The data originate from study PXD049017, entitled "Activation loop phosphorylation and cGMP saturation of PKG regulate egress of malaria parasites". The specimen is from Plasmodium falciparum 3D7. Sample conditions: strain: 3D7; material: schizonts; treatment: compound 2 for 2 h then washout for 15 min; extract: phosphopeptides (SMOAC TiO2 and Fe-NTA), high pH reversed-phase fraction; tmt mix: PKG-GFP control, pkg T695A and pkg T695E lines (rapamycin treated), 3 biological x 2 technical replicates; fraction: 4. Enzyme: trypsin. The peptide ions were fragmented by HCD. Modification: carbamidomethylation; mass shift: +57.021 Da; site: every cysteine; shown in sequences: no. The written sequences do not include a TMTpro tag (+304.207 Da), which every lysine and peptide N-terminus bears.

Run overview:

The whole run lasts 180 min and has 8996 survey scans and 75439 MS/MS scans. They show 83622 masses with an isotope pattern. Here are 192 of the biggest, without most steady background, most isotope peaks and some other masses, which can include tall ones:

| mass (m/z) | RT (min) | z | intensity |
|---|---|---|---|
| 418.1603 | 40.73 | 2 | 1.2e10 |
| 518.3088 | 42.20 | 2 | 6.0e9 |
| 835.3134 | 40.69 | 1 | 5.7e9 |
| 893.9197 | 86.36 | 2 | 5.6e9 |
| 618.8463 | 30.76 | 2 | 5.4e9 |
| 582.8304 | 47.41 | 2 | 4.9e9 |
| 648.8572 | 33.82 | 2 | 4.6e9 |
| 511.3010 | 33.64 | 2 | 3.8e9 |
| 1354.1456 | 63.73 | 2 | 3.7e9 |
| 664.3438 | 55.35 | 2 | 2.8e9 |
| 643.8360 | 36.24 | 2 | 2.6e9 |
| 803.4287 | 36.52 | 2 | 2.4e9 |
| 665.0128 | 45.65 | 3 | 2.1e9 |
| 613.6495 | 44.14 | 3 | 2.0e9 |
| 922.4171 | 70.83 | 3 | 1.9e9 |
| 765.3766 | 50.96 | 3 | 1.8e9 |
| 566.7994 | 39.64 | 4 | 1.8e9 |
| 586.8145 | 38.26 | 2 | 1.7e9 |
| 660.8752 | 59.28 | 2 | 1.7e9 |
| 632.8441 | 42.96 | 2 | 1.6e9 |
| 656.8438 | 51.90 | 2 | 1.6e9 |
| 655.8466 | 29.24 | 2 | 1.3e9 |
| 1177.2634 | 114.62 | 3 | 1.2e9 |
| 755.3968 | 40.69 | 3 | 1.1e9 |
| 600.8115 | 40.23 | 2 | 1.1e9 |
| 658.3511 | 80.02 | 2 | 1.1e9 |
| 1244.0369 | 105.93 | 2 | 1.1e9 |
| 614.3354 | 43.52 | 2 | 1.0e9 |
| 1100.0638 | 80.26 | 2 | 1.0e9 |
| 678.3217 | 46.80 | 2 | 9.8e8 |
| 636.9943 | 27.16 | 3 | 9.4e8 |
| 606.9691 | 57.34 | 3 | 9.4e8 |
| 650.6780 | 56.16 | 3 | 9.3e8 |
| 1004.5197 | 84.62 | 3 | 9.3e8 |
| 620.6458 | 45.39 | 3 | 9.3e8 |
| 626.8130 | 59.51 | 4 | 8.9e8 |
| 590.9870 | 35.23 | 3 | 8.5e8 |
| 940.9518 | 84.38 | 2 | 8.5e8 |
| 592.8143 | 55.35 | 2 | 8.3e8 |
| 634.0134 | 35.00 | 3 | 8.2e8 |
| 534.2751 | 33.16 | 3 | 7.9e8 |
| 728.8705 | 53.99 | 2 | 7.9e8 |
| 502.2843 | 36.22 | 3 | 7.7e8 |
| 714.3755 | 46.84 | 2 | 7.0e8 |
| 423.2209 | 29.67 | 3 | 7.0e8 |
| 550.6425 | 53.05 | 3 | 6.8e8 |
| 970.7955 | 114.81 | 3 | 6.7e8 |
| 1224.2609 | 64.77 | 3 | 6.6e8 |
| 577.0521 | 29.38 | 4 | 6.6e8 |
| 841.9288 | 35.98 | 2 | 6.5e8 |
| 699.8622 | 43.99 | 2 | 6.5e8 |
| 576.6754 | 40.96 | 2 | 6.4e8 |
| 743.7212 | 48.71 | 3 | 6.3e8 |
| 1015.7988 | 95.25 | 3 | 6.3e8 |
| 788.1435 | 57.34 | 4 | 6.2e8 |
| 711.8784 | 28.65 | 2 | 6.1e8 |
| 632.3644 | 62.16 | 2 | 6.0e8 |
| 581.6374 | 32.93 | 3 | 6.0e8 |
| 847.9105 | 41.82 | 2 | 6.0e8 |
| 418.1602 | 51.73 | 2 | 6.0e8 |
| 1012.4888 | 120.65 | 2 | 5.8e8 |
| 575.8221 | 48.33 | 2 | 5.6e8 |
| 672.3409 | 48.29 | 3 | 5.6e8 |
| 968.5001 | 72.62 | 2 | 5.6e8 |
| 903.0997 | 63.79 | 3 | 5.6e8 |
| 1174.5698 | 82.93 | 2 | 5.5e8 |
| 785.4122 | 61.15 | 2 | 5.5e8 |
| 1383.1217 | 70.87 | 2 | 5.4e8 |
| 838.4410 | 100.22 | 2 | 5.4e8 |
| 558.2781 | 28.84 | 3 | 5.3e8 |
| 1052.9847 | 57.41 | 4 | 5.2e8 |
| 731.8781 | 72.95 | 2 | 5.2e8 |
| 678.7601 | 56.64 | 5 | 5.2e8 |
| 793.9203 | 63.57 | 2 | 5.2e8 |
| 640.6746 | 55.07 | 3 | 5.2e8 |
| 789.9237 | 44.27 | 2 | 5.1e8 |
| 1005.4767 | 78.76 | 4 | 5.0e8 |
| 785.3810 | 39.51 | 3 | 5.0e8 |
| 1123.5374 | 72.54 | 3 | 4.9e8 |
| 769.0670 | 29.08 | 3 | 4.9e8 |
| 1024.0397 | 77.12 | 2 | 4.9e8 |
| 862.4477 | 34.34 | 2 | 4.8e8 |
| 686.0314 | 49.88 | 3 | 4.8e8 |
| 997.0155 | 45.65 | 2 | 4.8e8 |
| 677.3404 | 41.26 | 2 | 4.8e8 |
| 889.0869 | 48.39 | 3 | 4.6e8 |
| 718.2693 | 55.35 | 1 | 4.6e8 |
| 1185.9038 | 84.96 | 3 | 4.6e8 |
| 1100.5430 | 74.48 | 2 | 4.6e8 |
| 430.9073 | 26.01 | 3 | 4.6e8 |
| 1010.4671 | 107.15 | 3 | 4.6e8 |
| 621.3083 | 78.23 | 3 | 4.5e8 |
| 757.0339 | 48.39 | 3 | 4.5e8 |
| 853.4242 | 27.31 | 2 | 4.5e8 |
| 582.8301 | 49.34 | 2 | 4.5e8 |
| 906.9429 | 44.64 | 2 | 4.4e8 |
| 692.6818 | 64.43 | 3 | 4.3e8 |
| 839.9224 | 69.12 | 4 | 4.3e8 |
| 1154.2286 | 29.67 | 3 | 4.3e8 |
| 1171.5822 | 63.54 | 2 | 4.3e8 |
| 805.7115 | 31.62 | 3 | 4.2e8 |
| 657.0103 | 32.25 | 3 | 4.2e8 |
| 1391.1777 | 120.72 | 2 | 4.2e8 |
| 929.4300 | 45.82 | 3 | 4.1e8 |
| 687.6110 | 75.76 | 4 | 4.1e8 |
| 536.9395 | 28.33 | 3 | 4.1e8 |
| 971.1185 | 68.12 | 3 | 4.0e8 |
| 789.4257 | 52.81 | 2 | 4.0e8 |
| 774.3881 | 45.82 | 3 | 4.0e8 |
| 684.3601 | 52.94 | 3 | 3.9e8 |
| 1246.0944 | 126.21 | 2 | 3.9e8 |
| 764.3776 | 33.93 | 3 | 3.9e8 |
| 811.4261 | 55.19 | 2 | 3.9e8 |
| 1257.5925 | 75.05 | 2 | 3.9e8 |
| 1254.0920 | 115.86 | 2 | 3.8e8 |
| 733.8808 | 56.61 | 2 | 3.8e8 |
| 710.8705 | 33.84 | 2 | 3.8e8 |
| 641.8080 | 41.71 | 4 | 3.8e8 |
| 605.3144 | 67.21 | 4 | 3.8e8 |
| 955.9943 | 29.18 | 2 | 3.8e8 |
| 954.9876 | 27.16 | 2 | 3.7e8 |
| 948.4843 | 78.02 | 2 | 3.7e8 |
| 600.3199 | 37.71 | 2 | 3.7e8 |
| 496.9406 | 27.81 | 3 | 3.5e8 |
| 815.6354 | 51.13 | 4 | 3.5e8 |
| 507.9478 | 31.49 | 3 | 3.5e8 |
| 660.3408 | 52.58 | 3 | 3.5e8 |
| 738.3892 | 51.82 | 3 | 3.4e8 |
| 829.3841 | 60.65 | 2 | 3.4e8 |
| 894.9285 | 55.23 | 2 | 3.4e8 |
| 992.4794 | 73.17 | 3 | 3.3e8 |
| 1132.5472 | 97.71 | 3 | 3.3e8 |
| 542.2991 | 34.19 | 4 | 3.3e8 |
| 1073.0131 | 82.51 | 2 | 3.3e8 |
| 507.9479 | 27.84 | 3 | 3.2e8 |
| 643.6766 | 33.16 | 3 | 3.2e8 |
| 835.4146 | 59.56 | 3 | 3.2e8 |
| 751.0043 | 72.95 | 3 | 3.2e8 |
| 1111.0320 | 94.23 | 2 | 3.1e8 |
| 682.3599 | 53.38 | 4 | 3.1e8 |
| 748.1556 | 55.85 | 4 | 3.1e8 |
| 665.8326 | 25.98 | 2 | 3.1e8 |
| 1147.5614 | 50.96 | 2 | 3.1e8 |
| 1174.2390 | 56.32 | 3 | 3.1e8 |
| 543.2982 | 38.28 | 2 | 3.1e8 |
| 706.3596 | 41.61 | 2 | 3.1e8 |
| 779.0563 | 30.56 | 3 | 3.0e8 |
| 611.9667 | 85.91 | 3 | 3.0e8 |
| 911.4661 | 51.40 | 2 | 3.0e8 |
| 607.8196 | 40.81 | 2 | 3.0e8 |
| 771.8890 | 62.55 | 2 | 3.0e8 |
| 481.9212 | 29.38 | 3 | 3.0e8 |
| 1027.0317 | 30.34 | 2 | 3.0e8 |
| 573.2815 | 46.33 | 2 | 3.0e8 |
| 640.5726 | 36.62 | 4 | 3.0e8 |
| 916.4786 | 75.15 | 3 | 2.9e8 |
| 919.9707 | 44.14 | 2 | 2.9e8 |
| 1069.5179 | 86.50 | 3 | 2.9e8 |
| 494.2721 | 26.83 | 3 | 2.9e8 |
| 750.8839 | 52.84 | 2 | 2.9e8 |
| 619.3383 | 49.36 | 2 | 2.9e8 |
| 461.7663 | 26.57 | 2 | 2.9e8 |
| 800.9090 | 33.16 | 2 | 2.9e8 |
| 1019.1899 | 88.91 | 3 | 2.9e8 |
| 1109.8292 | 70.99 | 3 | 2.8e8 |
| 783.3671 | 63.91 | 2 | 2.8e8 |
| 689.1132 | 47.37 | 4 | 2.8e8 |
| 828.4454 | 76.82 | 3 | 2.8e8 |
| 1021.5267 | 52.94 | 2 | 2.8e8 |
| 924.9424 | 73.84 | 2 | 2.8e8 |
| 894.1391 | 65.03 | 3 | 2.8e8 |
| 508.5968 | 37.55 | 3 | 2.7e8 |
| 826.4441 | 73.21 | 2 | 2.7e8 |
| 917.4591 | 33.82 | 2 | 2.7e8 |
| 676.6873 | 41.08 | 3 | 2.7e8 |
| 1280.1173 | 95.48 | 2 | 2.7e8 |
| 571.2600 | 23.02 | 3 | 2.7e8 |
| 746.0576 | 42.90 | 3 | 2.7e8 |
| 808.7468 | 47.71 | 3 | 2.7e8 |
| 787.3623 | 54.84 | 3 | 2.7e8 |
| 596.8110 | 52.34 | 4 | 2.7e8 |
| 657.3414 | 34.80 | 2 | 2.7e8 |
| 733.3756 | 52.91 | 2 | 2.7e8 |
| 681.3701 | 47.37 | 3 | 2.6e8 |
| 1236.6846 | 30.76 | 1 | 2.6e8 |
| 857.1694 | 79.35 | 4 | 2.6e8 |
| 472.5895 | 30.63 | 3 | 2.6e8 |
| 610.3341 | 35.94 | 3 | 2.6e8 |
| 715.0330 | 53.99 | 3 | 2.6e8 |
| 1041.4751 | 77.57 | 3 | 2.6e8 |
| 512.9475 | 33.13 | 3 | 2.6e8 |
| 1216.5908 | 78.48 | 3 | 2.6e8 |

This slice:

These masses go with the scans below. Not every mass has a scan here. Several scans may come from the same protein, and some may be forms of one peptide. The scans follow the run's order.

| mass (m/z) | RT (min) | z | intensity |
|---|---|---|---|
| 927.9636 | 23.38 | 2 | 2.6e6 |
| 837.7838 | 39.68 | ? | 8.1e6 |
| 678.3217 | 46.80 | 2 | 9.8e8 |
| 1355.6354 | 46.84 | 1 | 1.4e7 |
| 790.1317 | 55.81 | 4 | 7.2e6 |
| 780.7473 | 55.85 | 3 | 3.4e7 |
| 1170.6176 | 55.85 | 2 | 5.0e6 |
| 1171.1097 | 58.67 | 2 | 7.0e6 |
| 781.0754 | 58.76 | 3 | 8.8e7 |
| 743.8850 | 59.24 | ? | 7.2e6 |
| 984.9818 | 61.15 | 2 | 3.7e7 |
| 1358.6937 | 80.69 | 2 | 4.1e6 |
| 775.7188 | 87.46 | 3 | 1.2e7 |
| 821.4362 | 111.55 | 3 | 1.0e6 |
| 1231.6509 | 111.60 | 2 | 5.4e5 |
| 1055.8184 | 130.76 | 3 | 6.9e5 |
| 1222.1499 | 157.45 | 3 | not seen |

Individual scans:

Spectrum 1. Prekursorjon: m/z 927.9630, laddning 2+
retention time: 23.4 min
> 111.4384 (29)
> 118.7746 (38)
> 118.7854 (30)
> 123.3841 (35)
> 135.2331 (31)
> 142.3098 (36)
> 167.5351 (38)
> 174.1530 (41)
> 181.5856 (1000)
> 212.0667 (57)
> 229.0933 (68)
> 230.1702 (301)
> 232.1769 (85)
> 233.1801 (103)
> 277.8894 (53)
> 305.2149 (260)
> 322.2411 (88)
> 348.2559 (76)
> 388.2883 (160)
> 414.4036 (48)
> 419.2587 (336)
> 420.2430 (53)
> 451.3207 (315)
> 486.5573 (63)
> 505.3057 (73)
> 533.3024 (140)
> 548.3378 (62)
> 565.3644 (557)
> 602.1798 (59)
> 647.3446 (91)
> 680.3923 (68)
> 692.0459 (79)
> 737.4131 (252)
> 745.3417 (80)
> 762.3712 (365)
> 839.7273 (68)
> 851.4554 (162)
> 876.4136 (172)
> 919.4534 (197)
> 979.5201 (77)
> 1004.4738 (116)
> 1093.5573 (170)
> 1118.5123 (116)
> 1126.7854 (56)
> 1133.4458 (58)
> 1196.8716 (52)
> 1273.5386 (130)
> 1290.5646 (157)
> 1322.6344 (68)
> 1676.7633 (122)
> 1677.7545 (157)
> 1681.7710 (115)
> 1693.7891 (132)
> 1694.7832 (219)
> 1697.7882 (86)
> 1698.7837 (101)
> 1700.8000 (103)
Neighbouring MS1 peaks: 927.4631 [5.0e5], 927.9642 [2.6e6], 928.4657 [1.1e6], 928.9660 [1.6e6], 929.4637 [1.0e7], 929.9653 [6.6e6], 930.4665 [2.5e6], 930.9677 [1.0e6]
Ion assignments: 451.3207 [y1+] | 565.3644 [y2+] | 680.3923 [y3+] | 737.4131 [y4+] | 851.4554 [y5+] | 979.5201 [y6+] | 1093.5573 [y7+] | 1322.6344 [y9+] | 419.2587 [b1+] | 533.3024 [b2+] | 647.3446 [b3+] | 762.3712 [b4+] | 876.4136 [b5+] | 1004.4738 [b6+] | 1118.5123 [b7+] | 1290.5646 [b9+] | 548.3378 [y2-NH3+] | 745.3417 [b4-NH3+] | 1273.5386 [b9-NH3+] | 505.3057 [a2+] | 919.4534 [parent-NH3++] | 229.0933 [internal-NN] | 305.2149 [tag ion]
Possible identities:
#1 NNNDNQNGDNK: firm
Protein: Zinc finger protein, putative (PF3D7_1464200, Q8IKJ5)

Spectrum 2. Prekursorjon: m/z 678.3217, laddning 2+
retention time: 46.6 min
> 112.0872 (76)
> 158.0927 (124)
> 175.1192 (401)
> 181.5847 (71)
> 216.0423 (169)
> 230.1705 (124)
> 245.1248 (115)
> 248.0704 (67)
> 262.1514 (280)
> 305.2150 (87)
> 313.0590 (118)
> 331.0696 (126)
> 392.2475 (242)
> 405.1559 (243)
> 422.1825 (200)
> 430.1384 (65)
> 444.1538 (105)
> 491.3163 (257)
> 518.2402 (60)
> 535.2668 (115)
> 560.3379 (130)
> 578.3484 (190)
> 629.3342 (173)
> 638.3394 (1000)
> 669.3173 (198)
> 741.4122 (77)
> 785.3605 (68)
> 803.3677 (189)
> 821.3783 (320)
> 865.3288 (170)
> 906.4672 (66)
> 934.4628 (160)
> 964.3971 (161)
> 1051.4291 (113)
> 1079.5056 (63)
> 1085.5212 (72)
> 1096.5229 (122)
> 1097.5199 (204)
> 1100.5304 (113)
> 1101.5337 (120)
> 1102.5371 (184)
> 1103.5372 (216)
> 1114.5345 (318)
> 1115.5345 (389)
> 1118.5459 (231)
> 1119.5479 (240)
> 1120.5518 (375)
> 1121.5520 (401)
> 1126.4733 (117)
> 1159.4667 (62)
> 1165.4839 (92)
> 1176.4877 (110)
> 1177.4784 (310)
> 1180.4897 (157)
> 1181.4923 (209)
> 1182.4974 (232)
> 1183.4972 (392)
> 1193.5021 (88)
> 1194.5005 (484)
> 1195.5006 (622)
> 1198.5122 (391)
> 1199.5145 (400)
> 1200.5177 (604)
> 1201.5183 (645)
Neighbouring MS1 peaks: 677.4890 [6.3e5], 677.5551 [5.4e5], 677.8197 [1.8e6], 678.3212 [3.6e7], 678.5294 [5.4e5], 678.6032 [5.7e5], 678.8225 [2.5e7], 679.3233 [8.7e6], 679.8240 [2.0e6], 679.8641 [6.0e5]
Ion assignments: 175.1192 [y1+] | 262.1514 [y2+] | 422.1825 [y3+] | 535.2668 [y4+] | 865.3288 [y6+] | 964.3971 [y7+] | 392.2475 [b1+] | 491.3163 [b2+] | 578.3484 [b3+] | 821.3783 [b4+] | 934.4628 [b5+] | 158.0927 [y1-NH3+] | 245.1248 [y2-NH3+] | 405.1559 [y3-NH3+] | 518.2402 [y4-NH3+] | 560.3379 [b3-H2O+] | 803.3677 [b4-H2O+] | 906.4672 [a5+] | 629.3342 [parent-H3PO4++] | 669.3173 [parent-H2O++] | 430.1384 [internal-VSY[+79.9663]] | 444.1538 [internal-SY[+79.9663]I] | 112.0872 [Imm-R-NH3] | 216.0423 [Imm-Y(ph)] | 305.2150 [tag ion]
Possible identities:
#1 SVSY[+79.9663]ICSR: firm
Protein: Glycogen synthase kinase 3 (PF3D7_0312400, O77344)

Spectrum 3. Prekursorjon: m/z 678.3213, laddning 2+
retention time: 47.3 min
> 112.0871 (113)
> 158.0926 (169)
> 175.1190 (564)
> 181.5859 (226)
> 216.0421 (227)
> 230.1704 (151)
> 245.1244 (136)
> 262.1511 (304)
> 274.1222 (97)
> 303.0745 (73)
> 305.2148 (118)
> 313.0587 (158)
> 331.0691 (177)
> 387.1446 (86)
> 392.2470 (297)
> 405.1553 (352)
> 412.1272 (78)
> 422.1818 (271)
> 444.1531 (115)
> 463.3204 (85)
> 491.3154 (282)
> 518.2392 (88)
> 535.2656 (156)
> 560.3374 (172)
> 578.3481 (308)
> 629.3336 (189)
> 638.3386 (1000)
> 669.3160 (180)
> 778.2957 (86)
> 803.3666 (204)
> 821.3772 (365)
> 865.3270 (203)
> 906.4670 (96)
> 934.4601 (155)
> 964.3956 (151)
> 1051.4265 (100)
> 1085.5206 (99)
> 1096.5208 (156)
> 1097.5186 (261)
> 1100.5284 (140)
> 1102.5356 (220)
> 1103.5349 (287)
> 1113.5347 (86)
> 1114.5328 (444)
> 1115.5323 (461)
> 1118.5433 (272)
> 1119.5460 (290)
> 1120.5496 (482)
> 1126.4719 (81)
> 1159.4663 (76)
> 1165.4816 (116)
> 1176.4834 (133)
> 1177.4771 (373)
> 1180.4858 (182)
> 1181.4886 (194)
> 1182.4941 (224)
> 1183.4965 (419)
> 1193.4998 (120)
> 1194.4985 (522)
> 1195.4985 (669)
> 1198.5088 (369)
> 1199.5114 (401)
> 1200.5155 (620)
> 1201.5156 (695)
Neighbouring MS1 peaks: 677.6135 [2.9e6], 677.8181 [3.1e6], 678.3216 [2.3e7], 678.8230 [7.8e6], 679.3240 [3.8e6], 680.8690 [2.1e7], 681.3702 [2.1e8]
The same precursor as scan 2. Recurring here: that scan's b4+, b5+, y1+, y2+, y3+, y4+, y6+ and y7+.
Ion assignments: 175.1190 [y1+] | 262.1511 [y2+] | 422.1818 [y3+] | 535.2656 [y4+] | 778.2957 [y5+] | 865.3270 [y6+] | 964.3956 [y7+] | 392.2470 [b1+] | 491.3154 [b2+] | 578.3481 [b3+] | 821.3772 [b4+] | 934.4601 [b5+] | 158.0926 [y1-NH3+] | 245.1244 [y2-NH3+] | 405.1553 [y3-NH3+] | 518.2392 [y4-NH3+] | 560.3374 [b3-H2O+] | 803.3666 [b4-H2O+] | 463.3204 [a2+] | 906.4670 [a5+] | 629.3336 [parent-H3PO4++] | 669.3160 [parent-H2O++] | 444.1531 [internal-SY[+79.9663]I] | 112.0871 [Imm-R-NH3] | 216.0421 [Imm-Y(ph)] | 305.2148 [tag ion]
Possible identities:
#1 SVSY[+79.9663]ICSR: firm
Protein: Glycogen synthase kinase 3 (PF3D7_0312400, O77344)

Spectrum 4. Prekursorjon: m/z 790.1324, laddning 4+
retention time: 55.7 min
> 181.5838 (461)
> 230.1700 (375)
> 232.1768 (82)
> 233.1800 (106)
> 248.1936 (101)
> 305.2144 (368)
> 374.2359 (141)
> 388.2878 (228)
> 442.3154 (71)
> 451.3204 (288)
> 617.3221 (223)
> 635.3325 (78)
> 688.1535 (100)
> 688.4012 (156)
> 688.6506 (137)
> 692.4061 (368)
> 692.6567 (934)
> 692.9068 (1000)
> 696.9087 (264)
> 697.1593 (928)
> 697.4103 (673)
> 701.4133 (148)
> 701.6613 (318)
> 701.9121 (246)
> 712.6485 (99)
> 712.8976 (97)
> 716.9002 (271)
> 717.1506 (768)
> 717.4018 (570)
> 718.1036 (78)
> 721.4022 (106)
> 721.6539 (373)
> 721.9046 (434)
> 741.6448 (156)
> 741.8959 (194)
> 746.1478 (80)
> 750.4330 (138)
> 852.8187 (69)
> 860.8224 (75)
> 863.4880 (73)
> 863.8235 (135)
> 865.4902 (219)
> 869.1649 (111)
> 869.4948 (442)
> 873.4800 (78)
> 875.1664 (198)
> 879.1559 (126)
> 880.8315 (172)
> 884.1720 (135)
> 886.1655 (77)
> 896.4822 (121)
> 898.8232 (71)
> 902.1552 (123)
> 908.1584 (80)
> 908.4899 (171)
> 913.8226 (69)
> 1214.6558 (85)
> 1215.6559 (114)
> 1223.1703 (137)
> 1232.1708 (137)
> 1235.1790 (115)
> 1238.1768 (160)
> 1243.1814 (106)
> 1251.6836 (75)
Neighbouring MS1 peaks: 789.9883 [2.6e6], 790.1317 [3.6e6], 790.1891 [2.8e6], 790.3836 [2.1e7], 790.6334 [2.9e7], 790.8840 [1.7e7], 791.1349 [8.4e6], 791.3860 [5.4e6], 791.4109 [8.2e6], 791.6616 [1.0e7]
Ion assignments: nothing assigned
Possible identities: unassigned

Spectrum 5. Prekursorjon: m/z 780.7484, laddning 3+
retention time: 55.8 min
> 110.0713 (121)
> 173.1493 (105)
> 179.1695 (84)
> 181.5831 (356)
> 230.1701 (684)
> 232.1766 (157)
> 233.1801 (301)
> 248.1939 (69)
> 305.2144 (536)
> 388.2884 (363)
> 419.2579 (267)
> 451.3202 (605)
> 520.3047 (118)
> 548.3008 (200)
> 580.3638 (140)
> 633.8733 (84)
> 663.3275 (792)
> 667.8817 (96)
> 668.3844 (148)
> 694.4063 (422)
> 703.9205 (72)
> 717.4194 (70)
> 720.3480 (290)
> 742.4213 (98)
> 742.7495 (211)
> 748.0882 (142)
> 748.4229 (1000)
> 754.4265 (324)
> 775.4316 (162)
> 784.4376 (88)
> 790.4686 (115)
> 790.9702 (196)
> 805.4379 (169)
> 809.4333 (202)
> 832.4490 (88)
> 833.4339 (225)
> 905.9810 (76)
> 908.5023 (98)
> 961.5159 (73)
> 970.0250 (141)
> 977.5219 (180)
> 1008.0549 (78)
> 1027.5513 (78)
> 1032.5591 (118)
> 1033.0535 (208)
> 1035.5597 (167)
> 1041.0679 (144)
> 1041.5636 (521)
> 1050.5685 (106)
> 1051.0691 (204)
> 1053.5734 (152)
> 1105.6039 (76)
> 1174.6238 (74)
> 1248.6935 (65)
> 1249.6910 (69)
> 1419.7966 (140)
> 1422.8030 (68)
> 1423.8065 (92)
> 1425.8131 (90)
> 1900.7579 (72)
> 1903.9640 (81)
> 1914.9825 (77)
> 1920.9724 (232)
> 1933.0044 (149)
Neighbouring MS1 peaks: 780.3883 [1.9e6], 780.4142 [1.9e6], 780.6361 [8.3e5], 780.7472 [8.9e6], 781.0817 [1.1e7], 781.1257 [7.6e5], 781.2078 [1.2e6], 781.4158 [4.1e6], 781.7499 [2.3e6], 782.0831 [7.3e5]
Ion assignments: 451.3202 [y1+] | 580.3638 [y2+] | 694.4063 [y3+] | 809.4333 [y4+] | 908.5023 [y5+] | 419.2579 [b1+] | 548.3008 [b2+] | 663.3275 [b3+] | 720.3480 [b4+] | 833.4339 [b5+] | 977.5219 [y6-H3PO4+] | 790.4686 [y9-H3PO4++] | 1903.9640 [y11-H2O+] | 667.8817 [b7-H3PO4++] | 717.4194 [b8-H3PO4++] | 520.3047 [a2+] | 805.4379 [a5+] | 748.0882 [parent-H3PO4+++] | 305.2144 [tag ion] | 668.3844 [b7-H3PO4++ iso1] | 790.9702 [y9-H3PO4++ iso1]
Possible identities:
#1 NEDGIKS[+79.9663]VDNEK: firm
Protein: Flap endonuclease 1 (FEN1, Q7K734)

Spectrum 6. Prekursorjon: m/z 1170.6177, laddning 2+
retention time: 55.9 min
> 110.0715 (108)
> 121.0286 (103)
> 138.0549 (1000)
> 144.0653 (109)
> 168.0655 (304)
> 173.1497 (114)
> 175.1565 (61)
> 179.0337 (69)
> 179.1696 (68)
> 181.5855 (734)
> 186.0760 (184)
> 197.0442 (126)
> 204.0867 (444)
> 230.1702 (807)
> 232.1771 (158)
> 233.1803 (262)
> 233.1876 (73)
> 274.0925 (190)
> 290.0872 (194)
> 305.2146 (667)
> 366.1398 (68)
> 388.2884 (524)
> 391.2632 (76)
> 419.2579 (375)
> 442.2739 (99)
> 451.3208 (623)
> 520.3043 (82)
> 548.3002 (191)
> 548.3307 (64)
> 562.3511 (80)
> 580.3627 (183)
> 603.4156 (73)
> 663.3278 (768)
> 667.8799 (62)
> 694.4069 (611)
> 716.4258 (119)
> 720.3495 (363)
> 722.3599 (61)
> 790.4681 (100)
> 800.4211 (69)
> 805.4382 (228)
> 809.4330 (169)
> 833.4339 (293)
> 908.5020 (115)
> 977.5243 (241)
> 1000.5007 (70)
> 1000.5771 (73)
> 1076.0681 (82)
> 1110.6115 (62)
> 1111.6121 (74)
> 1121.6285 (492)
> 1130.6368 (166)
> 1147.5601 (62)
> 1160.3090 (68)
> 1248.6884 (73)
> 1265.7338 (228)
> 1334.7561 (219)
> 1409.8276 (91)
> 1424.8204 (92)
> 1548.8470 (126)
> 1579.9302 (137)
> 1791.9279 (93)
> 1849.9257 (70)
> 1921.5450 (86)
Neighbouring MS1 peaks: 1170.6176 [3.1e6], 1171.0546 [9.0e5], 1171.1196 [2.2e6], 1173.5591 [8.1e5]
Same neutral mass as scan 5, in a different charge state and at about the same time. Recurring here: scan 5's b3+, b4+, b5+, y1+, y2+, y3+, y4+ and y5+.
Ion assignments: 451.3208 [y1+] | 580.3627 [y2+] | 694.4069 [y3+] | 809.4330 [y4+] | 908.5020 [y5+] | 419.2579 [b1+] | 548.3002 [b2+] | 663.3278 [b3+] | 720.3495 [b4+] | 833.4339 [b5+] | 1265.7338 [b6+] | 562.3511 [y2-H2O+] | 977.5243 [y6-H3PO4+] | 1409.8276 [y7-H3PO4+] | 1579.9302 [y9-H3PO4+] | 790.4681 [y9-H3PO4++] | 1334.7561 [b7-H3PO4+] | 667.8799 [b7-H3PO4++] | 1548.8470 [b9-H3PO4+] | 1791.9279 [b11-H3PO4+] | 391.2632 [a1+] | 520.3043 [a2+] | 805.4382 [a5+] | 1121.6285 [parent-H3PO4++] | 603.4156 [internal-GIK] | 305.2146 [tag ion]
Possible identities:
#1 NEDGIKS[+79.9663]VDNEK: firm
Protein: Flap endonuclease 1 (FEN1, Q7K734)

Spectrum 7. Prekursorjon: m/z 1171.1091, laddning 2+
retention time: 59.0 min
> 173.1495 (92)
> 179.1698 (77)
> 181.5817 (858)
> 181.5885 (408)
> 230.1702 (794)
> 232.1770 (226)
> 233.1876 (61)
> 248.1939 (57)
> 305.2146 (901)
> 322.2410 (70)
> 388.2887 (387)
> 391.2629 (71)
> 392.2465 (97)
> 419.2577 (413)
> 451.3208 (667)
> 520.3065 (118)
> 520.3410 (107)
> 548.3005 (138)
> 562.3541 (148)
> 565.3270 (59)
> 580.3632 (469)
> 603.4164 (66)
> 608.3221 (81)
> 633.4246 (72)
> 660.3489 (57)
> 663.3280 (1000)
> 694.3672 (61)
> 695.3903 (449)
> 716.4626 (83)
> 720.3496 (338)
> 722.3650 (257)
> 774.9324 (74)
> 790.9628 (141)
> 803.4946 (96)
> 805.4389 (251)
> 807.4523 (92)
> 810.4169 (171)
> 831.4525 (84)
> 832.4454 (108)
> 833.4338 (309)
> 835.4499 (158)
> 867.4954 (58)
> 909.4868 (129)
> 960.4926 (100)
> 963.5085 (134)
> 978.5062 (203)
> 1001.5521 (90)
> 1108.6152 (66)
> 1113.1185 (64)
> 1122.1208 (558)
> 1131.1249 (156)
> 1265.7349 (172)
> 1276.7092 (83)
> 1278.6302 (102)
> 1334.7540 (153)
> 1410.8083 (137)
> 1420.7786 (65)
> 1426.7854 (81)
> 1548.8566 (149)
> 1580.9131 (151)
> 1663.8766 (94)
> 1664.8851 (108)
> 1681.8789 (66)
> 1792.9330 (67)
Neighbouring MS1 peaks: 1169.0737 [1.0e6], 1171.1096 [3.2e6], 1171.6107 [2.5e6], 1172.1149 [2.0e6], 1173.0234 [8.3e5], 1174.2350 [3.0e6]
Ion assignments: 451.3208 [y1+] | 580.3632 [y2+] | 695.3903 [y3+] | 810.4169 [y4+] | 909.4868 [y5+] | 419.2577 [b1+] | 548.3005 [b2+] | 663.3280 [b3+] | 720.3496 [b4+] | 833.4338 [b5+] | 1265.7349 [b6+] | 562.3541 [y2-H2O+] | 978.5062 [y6-H3PO4+] | 1410.8083 [y7-H3PO4+] | 1580.9131 [y9-H3PO4+] | 790.9628 [y9-H3PO4++] | 1334.7540 [b7-H3PO4+] | 1548.8566 [b9-H3PO4+] | 774.9324 [b9-H3PO4++] | 1663.8766 [b10-H3PO4+] | 832.4454 [b10-H3PO4++] | 1792.9330 [b11-H3PO4+] | 391.2629 [a1+] | 520.3065 [a2+] | 805.4389 [a5+] | 1122.1208 [parent-H3PO4++] | 603.4164 [internal-GIK] | 305.2146 [tag ion] | 1664.8851 [b10-H3PO4+ iso1]
Possible identities:
#1 NEDGIKS[+79.9663]VDDEK: firm
Protein: Flap endonuclease 1 (FEN1, Q7K734)

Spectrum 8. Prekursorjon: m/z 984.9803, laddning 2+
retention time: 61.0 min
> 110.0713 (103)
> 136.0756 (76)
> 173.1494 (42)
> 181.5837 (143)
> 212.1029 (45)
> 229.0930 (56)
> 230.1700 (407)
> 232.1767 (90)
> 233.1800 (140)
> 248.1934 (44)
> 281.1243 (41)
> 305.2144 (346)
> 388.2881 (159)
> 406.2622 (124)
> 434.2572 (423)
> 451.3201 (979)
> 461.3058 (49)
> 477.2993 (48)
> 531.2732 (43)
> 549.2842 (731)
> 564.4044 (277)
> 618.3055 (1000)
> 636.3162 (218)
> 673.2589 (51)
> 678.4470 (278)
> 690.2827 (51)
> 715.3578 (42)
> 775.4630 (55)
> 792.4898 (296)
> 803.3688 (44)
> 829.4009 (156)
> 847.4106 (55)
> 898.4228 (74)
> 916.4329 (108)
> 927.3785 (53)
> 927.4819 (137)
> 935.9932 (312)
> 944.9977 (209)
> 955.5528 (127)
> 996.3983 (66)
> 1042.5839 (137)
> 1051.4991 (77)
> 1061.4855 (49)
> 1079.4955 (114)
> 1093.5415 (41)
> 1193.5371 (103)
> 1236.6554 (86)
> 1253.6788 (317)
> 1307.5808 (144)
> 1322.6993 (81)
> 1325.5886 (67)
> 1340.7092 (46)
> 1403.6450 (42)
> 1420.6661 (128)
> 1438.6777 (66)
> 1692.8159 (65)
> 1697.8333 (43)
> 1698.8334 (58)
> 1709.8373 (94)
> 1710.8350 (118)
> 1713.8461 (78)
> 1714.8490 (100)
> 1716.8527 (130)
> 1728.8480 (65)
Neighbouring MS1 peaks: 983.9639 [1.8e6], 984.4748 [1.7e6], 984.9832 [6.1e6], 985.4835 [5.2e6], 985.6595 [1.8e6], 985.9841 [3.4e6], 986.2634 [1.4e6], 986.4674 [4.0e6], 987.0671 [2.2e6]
Ion assignments: 451.3201 [y1+] | 564.4044 [y2+] | 678.4470 [y3+] | 792.4898 [y4+] | 955.5528 [y5+] | 1042.5839 [y6+] | 1253.6788 [y8+] | 434.2572 [b1+] | 549.2842 [b2+] | 927.3785 [b5+] | 775.4630 [y4-NH3+] | 1236.6554 [y8-NH3+] | 1322.6993 [y9-H3PO4+] | 1403.6450 [y9-NH3+] | 531.2732 [b2-H2O+] | 618.3055 [b3-H3PO4+] | 715.3578 [b4-H3PO4+] | 829.4009 [b5-H3PO4+] | 916.4329 [b6-H3PO4+] | 996.3983 [b6-H2O+] | 1079.4955 [b7-H3PO4+] | 1193.5371 [b8-H3PO4+] | 1307.5808 [b9-H3PO4+] | 406.2622 [a1+] | 935.9932 [parent-H3PO4++] | 212.1029 [internal-PN] | 229.0930 [internal-NN] | 690.2827 [internal-PNSYNN] | 136.0756 [Imm-Y] | 305.2144 [tag ion]
Possible identities:
#1 EDS[+79.9663]PNSYNNIK: firm
Protein: Flap endonuclease 1 (FEN1, Q7K734)

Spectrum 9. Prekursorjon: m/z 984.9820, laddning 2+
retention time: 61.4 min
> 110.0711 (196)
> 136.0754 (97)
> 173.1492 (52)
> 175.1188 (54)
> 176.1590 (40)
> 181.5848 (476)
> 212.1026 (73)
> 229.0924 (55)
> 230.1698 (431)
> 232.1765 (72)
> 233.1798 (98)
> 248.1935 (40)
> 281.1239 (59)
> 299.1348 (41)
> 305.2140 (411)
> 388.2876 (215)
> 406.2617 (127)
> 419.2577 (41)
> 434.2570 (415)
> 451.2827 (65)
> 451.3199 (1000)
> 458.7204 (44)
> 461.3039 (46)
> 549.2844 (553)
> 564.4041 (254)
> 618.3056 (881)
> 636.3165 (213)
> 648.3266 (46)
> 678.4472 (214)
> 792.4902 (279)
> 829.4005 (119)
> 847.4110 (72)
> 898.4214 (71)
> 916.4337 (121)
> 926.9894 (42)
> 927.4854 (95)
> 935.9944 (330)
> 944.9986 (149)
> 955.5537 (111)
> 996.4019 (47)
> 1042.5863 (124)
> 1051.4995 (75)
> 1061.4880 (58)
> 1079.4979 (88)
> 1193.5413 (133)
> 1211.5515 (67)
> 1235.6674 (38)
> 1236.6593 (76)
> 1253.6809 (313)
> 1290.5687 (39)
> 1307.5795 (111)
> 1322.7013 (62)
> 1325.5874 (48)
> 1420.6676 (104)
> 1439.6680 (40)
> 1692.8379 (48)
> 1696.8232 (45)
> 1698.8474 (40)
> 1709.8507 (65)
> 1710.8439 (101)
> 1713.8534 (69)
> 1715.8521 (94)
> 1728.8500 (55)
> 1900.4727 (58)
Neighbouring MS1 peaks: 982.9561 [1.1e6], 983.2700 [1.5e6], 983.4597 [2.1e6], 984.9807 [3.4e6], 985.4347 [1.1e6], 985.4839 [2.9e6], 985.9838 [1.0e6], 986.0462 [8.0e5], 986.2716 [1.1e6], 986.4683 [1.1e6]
The same precursor as scan 8 and at about the same time. Shared peaks include scan 8's b2+, y1+, y2+, y3+, y4+, y5+, y6+ and y8+.
Ion assignments: 451.3199 [y1+] | 564.4041 [y2+] | 678.4472 [y3+] | 792.4902 [y4+] | 955.5537 [y5+] | 1042.5863 [y6+] | 1253.6809 [y8+] | 1420.6676 [y9+] | 434.2570 [b1+] | 549.2844 [b2+] | 1235.6674 [y8-H2O+] | 1236.6593 [y8-NH3+] | 1322.7013 [y9-H3PO4+] | 618.3056 [b3-H3PO4+] | 829.4005 [b5-H3PO4+] | 916.4337 [b6-H3PO4+] | 996.4019 [b6-H2O+] | 1079.4979 [b7-H3PO4+] | 1193.5413 [b8-H3PO4+] | 1307.5795 [b9-H3PO4+] | 406.2617 [a1+] | 935.9944 [parent-H3PO4++] | 212.1026 [internal-PN] | 229.0924 [internal-NN] | 281.1239 [internal-PNS-H2O] | 299.1348 [internal-PNS] | 136.0754 [Imm-Y] | 305.2140 [tag ion]
Possible identities:
#1 EDS[+79.9663]PNSYNNIK: firm
Protein: Flap endonuclease 1 (FEN1, Q7K734)

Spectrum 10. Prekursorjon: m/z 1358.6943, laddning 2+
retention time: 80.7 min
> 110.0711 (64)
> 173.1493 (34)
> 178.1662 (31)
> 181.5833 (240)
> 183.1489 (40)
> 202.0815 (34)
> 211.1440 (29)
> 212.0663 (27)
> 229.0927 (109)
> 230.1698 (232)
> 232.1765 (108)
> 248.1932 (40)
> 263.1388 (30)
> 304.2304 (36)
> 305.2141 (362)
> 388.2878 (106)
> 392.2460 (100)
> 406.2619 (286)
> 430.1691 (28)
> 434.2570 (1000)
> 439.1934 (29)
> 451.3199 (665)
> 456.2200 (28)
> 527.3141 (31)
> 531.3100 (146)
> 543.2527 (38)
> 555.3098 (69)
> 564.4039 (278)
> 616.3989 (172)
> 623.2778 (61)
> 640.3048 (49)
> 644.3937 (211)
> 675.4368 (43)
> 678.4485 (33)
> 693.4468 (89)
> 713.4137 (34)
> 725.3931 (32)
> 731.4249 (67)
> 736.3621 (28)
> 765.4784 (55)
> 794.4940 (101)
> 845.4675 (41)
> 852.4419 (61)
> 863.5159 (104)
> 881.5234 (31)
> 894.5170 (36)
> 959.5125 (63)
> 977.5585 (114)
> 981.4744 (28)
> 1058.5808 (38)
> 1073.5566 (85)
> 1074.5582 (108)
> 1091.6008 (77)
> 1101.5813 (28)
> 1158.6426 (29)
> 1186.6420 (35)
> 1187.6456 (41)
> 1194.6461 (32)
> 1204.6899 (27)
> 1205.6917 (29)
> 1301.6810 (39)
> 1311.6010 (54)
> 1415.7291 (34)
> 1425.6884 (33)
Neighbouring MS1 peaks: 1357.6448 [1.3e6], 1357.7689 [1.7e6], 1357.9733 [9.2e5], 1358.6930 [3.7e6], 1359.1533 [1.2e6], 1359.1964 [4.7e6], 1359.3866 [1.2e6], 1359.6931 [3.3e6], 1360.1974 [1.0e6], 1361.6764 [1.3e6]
Ion assignments: 451.3199 [y1+] | 564.4039 [y2+] | 693.4468 [y3+] | 794.4940 [y4+] | 434.2570 [b1+] | 531.3100 [b2+] | 644.3937 [b3+] | 731.4249 [b4+] | 845.4675 [b5+] | 959.5125 [b6+] | 1073.5566 [b7+] | 1186.6420 [b8+] | 675.4368 [y3-H2O+] | 863.5159 [y5-H3PO4+] | 977.5585 [y6-H3PO4+] | 1091.6008 [y7-H3PO4+] | 1204.6899 [y8-H3PO4+] | 713.4137 [b4-H2O+] | 406.2619 [a1+] | 616.3989 [a3+] | 1158.6426 [a8+] | 183.1489 [internal-PI-CO] | 202.0815 [internal-SN] | 211.1440 [internal-PI] | 229.0927 [internal-NN] | 430.1691 [internal-SNNN] | 456.2200 [internal-NNNL] | 640.3048 [internal-PISNNN] | 305.2141 [tag ion] | 1074.5582 [b7+ iso1] | 1187.6456 [b8+ iso1] | 1205.6917 [y8-H3PO4+ iso1]
Possible identities:
#1 EPISNNNLNNINNS[+79.9663]TEIK: firm
Protein: Flap endonuclease 1 (FEN1, Q7K734)

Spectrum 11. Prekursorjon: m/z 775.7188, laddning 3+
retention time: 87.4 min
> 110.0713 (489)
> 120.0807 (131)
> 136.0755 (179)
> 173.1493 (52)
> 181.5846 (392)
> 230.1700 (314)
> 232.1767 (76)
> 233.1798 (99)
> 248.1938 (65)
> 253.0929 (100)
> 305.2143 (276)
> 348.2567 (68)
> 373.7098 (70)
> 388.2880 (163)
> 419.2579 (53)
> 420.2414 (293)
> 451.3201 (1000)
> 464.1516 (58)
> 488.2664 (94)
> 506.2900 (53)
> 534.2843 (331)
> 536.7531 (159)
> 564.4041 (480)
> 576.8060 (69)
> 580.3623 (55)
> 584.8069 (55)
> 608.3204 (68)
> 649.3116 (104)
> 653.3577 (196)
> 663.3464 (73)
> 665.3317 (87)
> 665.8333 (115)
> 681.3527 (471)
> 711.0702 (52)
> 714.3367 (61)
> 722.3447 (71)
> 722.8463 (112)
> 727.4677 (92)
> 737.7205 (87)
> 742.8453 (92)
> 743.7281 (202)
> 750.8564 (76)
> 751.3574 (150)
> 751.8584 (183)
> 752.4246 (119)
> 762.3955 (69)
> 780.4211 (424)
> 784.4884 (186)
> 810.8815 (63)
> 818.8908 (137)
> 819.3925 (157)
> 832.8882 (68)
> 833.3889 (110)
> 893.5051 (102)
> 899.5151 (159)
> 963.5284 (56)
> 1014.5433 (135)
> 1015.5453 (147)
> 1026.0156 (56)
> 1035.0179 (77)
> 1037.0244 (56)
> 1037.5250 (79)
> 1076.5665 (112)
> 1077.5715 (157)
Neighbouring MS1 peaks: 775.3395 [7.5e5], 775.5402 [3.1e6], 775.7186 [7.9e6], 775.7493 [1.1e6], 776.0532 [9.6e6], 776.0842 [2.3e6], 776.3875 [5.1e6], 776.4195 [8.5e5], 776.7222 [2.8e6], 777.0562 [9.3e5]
Ion assignments: 451.3201 [y1+] | 564.4041 [y2+] | 727.4677 [y3+] | 784.4884 [y4+] | 899.5151 [y5+] | 1014.5433 [y6+] | 420.2414 [b1+] | 534.2843 [b2+] | 681.3527 [b3+] | 780.4211 [b4+] | 893.5051 [b5+] | 663.3464 [b3-H2O+] | 1076.5665 [b7-H3PO4+] | 722.3447 [b10-H3PO4++] | 750.8564 [b11-H3PO4++] | 506.2900 [a2+] | 653.3577 [a3+] | 752.4246 [a4+] | 253.0929 [internal-HD] | 110.0713 [Imm-H] | 120.0807 [Imm-F] | 136.0755 [Imm-Y] | 305.2143 [tag ion] | 722.8463 [b10-H3PO4++ iso1] | 1015.5453 [y6+ iso1]
Possible identities:
#1 DNFVLS[+79.9663]NHDDGYIK: firm
Protein: DNA-directed RNA polymerase II subunit RPB9, putative (PF3D7_0110400, Q8I241)

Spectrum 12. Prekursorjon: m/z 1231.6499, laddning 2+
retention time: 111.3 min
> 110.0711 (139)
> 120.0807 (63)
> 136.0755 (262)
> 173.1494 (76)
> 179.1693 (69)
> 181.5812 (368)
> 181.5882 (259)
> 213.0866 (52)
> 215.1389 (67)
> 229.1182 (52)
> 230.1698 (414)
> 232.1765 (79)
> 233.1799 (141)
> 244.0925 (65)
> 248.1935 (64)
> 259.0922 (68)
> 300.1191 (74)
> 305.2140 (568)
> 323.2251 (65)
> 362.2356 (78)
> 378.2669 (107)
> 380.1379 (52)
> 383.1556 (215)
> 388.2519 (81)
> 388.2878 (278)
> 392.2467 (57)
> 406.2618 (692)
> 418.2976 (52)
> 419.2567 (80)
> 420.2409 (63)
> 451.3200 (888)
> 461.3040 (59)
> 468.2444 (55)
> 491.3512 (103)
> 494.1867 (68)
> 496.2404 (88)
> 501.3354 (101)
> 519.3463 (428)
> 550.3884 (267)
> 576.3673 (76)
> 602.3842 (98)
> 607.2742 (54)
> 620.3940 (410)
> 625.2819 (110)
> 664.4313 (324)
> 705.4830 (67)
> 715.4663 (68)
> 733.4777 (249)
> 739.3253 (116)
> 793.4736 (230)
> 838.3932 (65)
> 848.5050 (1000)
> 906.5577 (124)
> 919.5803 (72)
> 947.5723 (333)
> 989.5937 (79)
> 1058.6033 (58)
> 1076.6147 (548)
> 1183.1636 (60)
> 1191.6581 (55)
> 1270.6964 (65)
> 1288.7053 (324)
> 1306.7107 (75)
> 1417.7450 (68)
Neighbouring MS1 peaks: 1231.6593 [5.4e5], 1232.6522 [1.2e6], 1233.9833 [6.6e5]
Ion assignments: 451.3200 [y1+] | 550.3884 [y2+] | 664.4313 [y3+] | 793.4736 [y4+] | 906.5577 [y5+] | 406.2618 [b1+] | 519.3463 [b2+] | 620.3940 [b3+] | 733.4777 [b4+] | 848.5050 [b5+] | 947.5723 [b6+] | 1076.6147 [b7+] | 989.5937 [y6-H3PO4+] | 1191.6581 [y8-H3PO4+] | 1288.7053 [y9-H3PO4+] | 1417.7450 [y10-H3PO4+] | 501.3354 [b2-H2O+] | 602.3842 [b3-H2O+] | 715.4663 [b4-H2O+] | 1058.6033 [b7-H2O+] | 378.2669 [a1+] | 491.3512 [a2+] | 705.4830 [a4+] | 919.5803 [a6+] | 215.1389 [internal-IT] | 229.1182 [internal-LD] | 244.0925 [internal-EN] | 300.1191 [internal-PSD] | 305.2140 [tag ion]
Possible identities:
#1 TITLDVEPSDT[+79.9663]IENVK: fair
#2 TITLDVEPS[+79.9663]DTIENVK: speculative
The doubt is over which residue is modified.
Protein: Polyubiquitin (PF3D7_1211800, Q7KQK2)

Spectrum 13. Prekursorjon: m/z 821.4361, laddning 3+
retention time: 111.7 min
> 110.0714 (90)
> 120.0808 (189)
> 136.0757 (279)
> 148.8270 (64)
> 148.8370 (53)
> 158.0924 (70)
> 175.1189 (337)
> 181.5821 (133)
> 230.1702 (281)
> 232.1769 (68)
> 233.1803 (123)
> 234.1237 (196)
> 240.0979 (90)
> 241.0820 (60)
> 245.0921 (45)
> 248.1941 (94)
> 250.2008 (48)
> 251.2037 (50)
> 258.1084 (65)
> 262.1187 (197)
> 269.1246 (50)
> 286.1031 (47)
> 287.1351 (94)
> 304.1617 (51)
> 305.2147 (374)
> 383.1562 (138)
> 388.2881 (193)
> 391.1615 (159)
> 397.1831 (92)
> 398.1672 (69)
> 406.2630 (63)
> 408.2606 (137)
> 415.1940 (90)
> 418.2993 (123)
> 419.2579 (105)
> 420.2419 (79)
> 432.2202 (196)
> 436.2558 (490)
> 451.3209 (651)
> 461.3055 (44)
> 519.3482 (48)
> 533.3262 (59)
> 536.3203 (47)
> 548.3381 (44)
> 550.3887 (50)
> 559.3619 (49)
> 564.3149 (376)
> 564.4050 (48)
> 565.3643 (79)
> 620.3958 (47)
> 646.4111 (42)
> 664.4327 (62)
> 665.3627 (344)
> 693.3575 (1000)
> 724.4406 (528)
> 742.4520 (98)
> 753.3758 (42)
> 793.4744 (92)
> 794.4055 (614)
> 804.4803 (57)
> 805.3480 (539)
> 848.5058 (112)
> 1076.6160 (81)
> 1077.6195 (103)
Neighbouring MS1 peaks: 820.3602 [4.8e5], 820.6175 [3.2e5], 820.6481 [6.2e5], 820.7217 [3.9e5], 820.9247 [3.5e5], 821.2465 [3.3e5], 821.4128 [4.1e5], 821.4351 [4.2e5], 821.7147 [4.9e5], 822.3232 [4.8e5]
Ion assignments: 451.3209 [y1+] | 550.3887 [y2+] | 664.4327 [y3+] | 793.4744 [y4+] | 406.2630 [b1+] | 519.3482 [b2+] | 620.3958 [b3+] | 848.5058 [b5+] | 1076.6160 [b7+] | 305.2147 [tag ion] | 1077.6195 [b7+ iso1]
Possible identities:
#1 TITLDVEPS[+79.9663]DTIENVK: tentative
#2 TITLDVEPSDT[+79.9663]IENVK: speculative
The doubt is over which residue is modified.
Protein: Polyubiquitin (PF3D7_1211800, Q7KQK2)

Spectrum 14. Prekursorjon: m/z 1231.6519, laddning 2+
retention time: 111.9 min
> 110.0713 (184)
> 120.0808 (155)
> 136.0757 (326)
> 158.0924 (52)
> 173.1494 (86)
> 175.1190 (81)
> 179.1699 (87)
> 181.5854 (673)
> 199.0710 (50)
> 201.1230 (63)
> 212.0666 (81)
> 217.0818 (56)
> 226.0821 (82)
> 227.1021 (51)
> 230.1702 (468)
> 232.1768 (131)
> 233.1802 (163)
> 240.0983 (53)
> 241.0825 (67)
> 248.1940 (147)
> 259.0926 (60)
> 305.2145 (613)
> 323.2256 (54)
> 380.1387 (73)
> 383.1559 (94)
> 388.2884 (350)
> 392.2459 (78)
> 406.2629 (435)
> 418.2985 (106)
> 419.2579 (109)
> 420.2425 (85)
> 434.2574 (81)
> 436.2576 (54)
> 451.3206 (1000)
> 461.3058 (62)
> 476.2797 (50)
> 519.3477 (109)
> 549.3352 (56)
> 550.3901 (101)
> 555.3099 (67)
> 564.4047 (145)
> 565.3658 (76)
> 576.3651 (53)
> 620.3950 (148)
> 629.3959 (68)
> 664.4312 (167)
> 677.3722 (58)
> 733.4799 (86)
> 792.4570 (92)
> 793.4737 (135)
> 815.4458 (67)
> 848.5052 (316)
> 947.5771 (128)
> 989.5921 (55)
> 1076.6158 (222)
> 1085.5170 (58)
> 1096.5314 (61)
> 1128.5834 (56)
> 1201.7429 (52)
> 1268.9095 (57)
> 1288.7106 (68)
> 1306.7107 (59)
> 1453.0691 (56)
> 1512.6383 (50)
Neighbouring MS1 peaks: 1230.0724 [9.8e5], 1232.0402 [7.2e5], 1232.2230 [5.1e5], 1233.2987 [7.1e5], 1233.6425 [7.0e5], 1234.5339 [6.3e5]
Ion assignments: 451.3206 [y1+] | 550.3901 [y2+] | 664.4312 [y3+] | 793.4737 [y4+] | 406.2629 [b1+] | 519.3477 [b2+] | 620.3950 [b3+] | 733.4799 [b4+] | 848.5052 [b5+] | 947.5771 [b6+] | 1076.6158 [b7+] | 989.5921 [y6-H3PO4+] | 1288.7106 [y9-H3PO4+] | 305.2145 [tag ion]
Possible identities:
#1 TITLDVEPSDT[+79.9663]IENVK: fair
#2 TITLDVEPS[+79.9663]DTIENVK: speculative
The doubt is over which residue is modified.
Protein: Polyubiquitin (PF3D7_1211800, Q7KQK2)

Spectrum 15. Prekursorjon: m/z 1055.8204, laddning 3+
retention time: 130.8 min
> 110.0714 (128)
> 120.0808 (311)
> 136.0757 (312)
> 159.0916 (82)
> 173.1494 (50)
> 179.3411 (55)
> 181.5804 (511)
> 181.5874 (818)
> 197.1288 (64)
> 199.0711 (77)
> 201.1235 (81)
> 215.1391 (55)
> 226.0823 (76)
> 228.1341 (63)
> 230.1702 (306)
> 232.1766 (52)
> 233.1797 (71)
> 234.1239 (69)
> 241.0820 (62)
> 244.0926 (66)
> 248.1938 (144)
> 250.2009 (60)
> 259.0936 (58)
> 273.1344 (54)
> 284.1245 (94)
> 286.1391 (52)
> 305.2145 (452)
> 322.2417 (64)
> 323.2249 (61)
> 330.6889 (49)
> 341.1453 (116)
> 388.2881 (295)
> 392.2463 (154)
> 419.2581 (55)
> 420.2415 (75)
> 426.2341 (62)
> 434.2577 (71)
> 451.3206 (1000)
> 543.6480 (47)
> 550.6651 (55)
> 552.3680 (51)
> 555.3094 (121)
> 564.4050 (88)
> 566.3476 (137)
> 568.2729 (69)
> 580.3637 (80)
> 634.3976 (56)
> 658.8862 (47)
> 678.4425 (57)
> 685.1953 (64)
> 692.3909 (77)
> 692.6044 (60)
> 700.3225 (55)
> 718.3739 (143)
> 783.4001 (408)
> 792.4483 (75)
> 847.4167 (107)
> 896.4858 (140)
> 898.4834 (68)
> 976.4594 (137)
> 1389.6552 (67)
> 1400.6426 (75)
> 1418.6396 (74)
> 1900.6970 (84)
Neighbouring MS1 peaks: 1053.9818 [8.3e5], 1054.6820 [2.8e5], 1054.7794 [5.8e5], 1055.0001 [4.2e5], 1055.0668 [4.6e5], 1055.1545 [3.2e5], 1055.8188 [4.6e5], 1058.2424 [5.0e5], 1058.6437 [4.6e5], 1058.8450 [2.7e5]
Ion assignments: nothing assigned
Possible identities: unknown

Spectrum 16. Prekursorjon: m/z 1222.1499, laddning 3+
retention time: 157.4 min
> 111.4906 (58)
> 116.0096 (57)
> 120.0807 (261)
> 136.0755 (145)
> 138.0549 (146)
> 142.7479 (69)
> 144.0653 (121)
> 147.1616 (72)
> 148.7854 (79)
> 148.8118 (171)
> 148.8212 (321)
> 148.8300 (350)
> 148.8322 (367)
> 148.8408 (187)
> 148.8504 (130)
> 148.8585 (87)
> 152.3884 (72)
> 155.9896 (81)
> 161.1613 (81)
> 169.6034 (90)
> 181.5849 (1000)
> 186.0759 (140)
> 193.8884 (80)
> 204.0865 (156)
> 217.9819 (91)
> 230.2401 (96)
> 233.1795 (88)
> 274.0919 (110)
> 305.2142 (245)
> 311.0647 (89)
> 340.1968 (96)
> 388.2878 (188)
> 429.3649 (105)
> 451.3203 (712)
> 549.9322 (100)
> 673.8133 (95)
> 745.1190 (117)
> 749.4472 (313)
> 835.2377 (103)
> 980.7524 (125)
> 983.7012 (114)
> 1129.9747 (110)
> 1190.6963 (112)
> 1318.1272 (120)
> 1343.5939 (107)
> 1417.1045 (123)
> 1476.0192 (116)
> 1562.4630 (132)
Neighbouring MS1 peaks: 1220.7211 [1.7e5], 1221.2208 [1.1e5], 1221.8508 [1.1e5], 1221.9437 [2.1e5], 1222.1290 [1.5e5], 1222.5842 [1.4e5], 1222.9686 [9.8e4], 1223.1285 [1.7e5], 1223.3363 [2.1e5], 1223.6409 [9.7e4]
Ion assignments: nothing assigned
Possible identities: no confident match

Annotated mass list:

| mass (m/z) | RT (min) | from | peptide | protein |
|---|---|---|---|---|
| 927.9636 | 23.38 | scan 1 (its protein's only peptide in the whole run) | NNNDNQNGDNK | Zinc finger protein, putative (Q8IKJ5) (rests on one peptide) |
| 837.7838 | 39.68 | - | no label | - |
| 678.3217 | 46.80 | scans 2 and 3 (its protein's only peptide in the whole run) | SVSY[+79.9663]ICSR | Glycogen synthase kinase 3 (O77344) (rests on one peptide) |
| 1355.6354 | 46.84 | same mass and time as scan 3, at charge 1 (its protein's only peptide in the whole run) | SVSY[+79.9663]ICSR | Glycogen synthase kinase 3 (O77344) (rests on one peptide) |
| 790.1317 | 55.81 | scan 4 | no label | - |
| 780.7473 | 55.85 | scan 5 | NEDGIKS[+79.9663]VDNEK | FEN1 |
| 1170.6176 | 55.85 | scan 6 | NEDGIKS[+79.9663]VDNEK | FEN1 |
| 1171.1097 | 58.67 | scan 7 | NEDGIKS[+79.9663]VDDEK | FEN1 |
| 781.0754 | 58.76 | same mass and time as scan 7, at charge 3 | NEDGIKS[+79.9663]VDDEK | FEN1 |
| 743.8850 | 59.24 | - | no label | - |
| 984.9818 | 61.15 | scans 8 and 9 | EDS[+79.9663]PNSYNNIK | FEN1 |
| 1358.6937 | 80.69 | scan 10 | EPISNNNLNNINNS[+79.9663]TEIK | FEN1 |
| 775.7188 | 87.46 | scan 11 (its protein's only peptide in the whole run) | DNFVLS[+79.9663]NHDDGYIK | DNA-directed RNA polymerase II subunit RPB9, putative (Q8I241) (rests on one peptide) |
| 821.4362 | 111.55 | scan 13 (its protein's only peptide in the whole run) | TITLDVEPS[+79.9663]DTIENVK (site uncertain) | Polyubiquitin (Q7KQK2) (rests on one peptide) |
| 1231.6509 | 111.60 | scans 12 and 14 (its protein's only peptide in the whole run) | TITLDVEPSDT[+79.9663]IENVK (site uncertain) | Polyubiquitin (Q7KQK2) (rests on one peptide) |
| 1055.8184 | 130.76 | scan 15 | no label | - |
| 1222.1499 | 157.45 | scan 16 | no label | - |

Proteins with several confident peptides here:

- Scans 5, 6, 7, 8, 9 and 10: 4 peptides of Flap endonuclease 1 (FEN1, Q7K734). These scans cover residues 425-448, 601-611 and 628-645 of its 672 residues.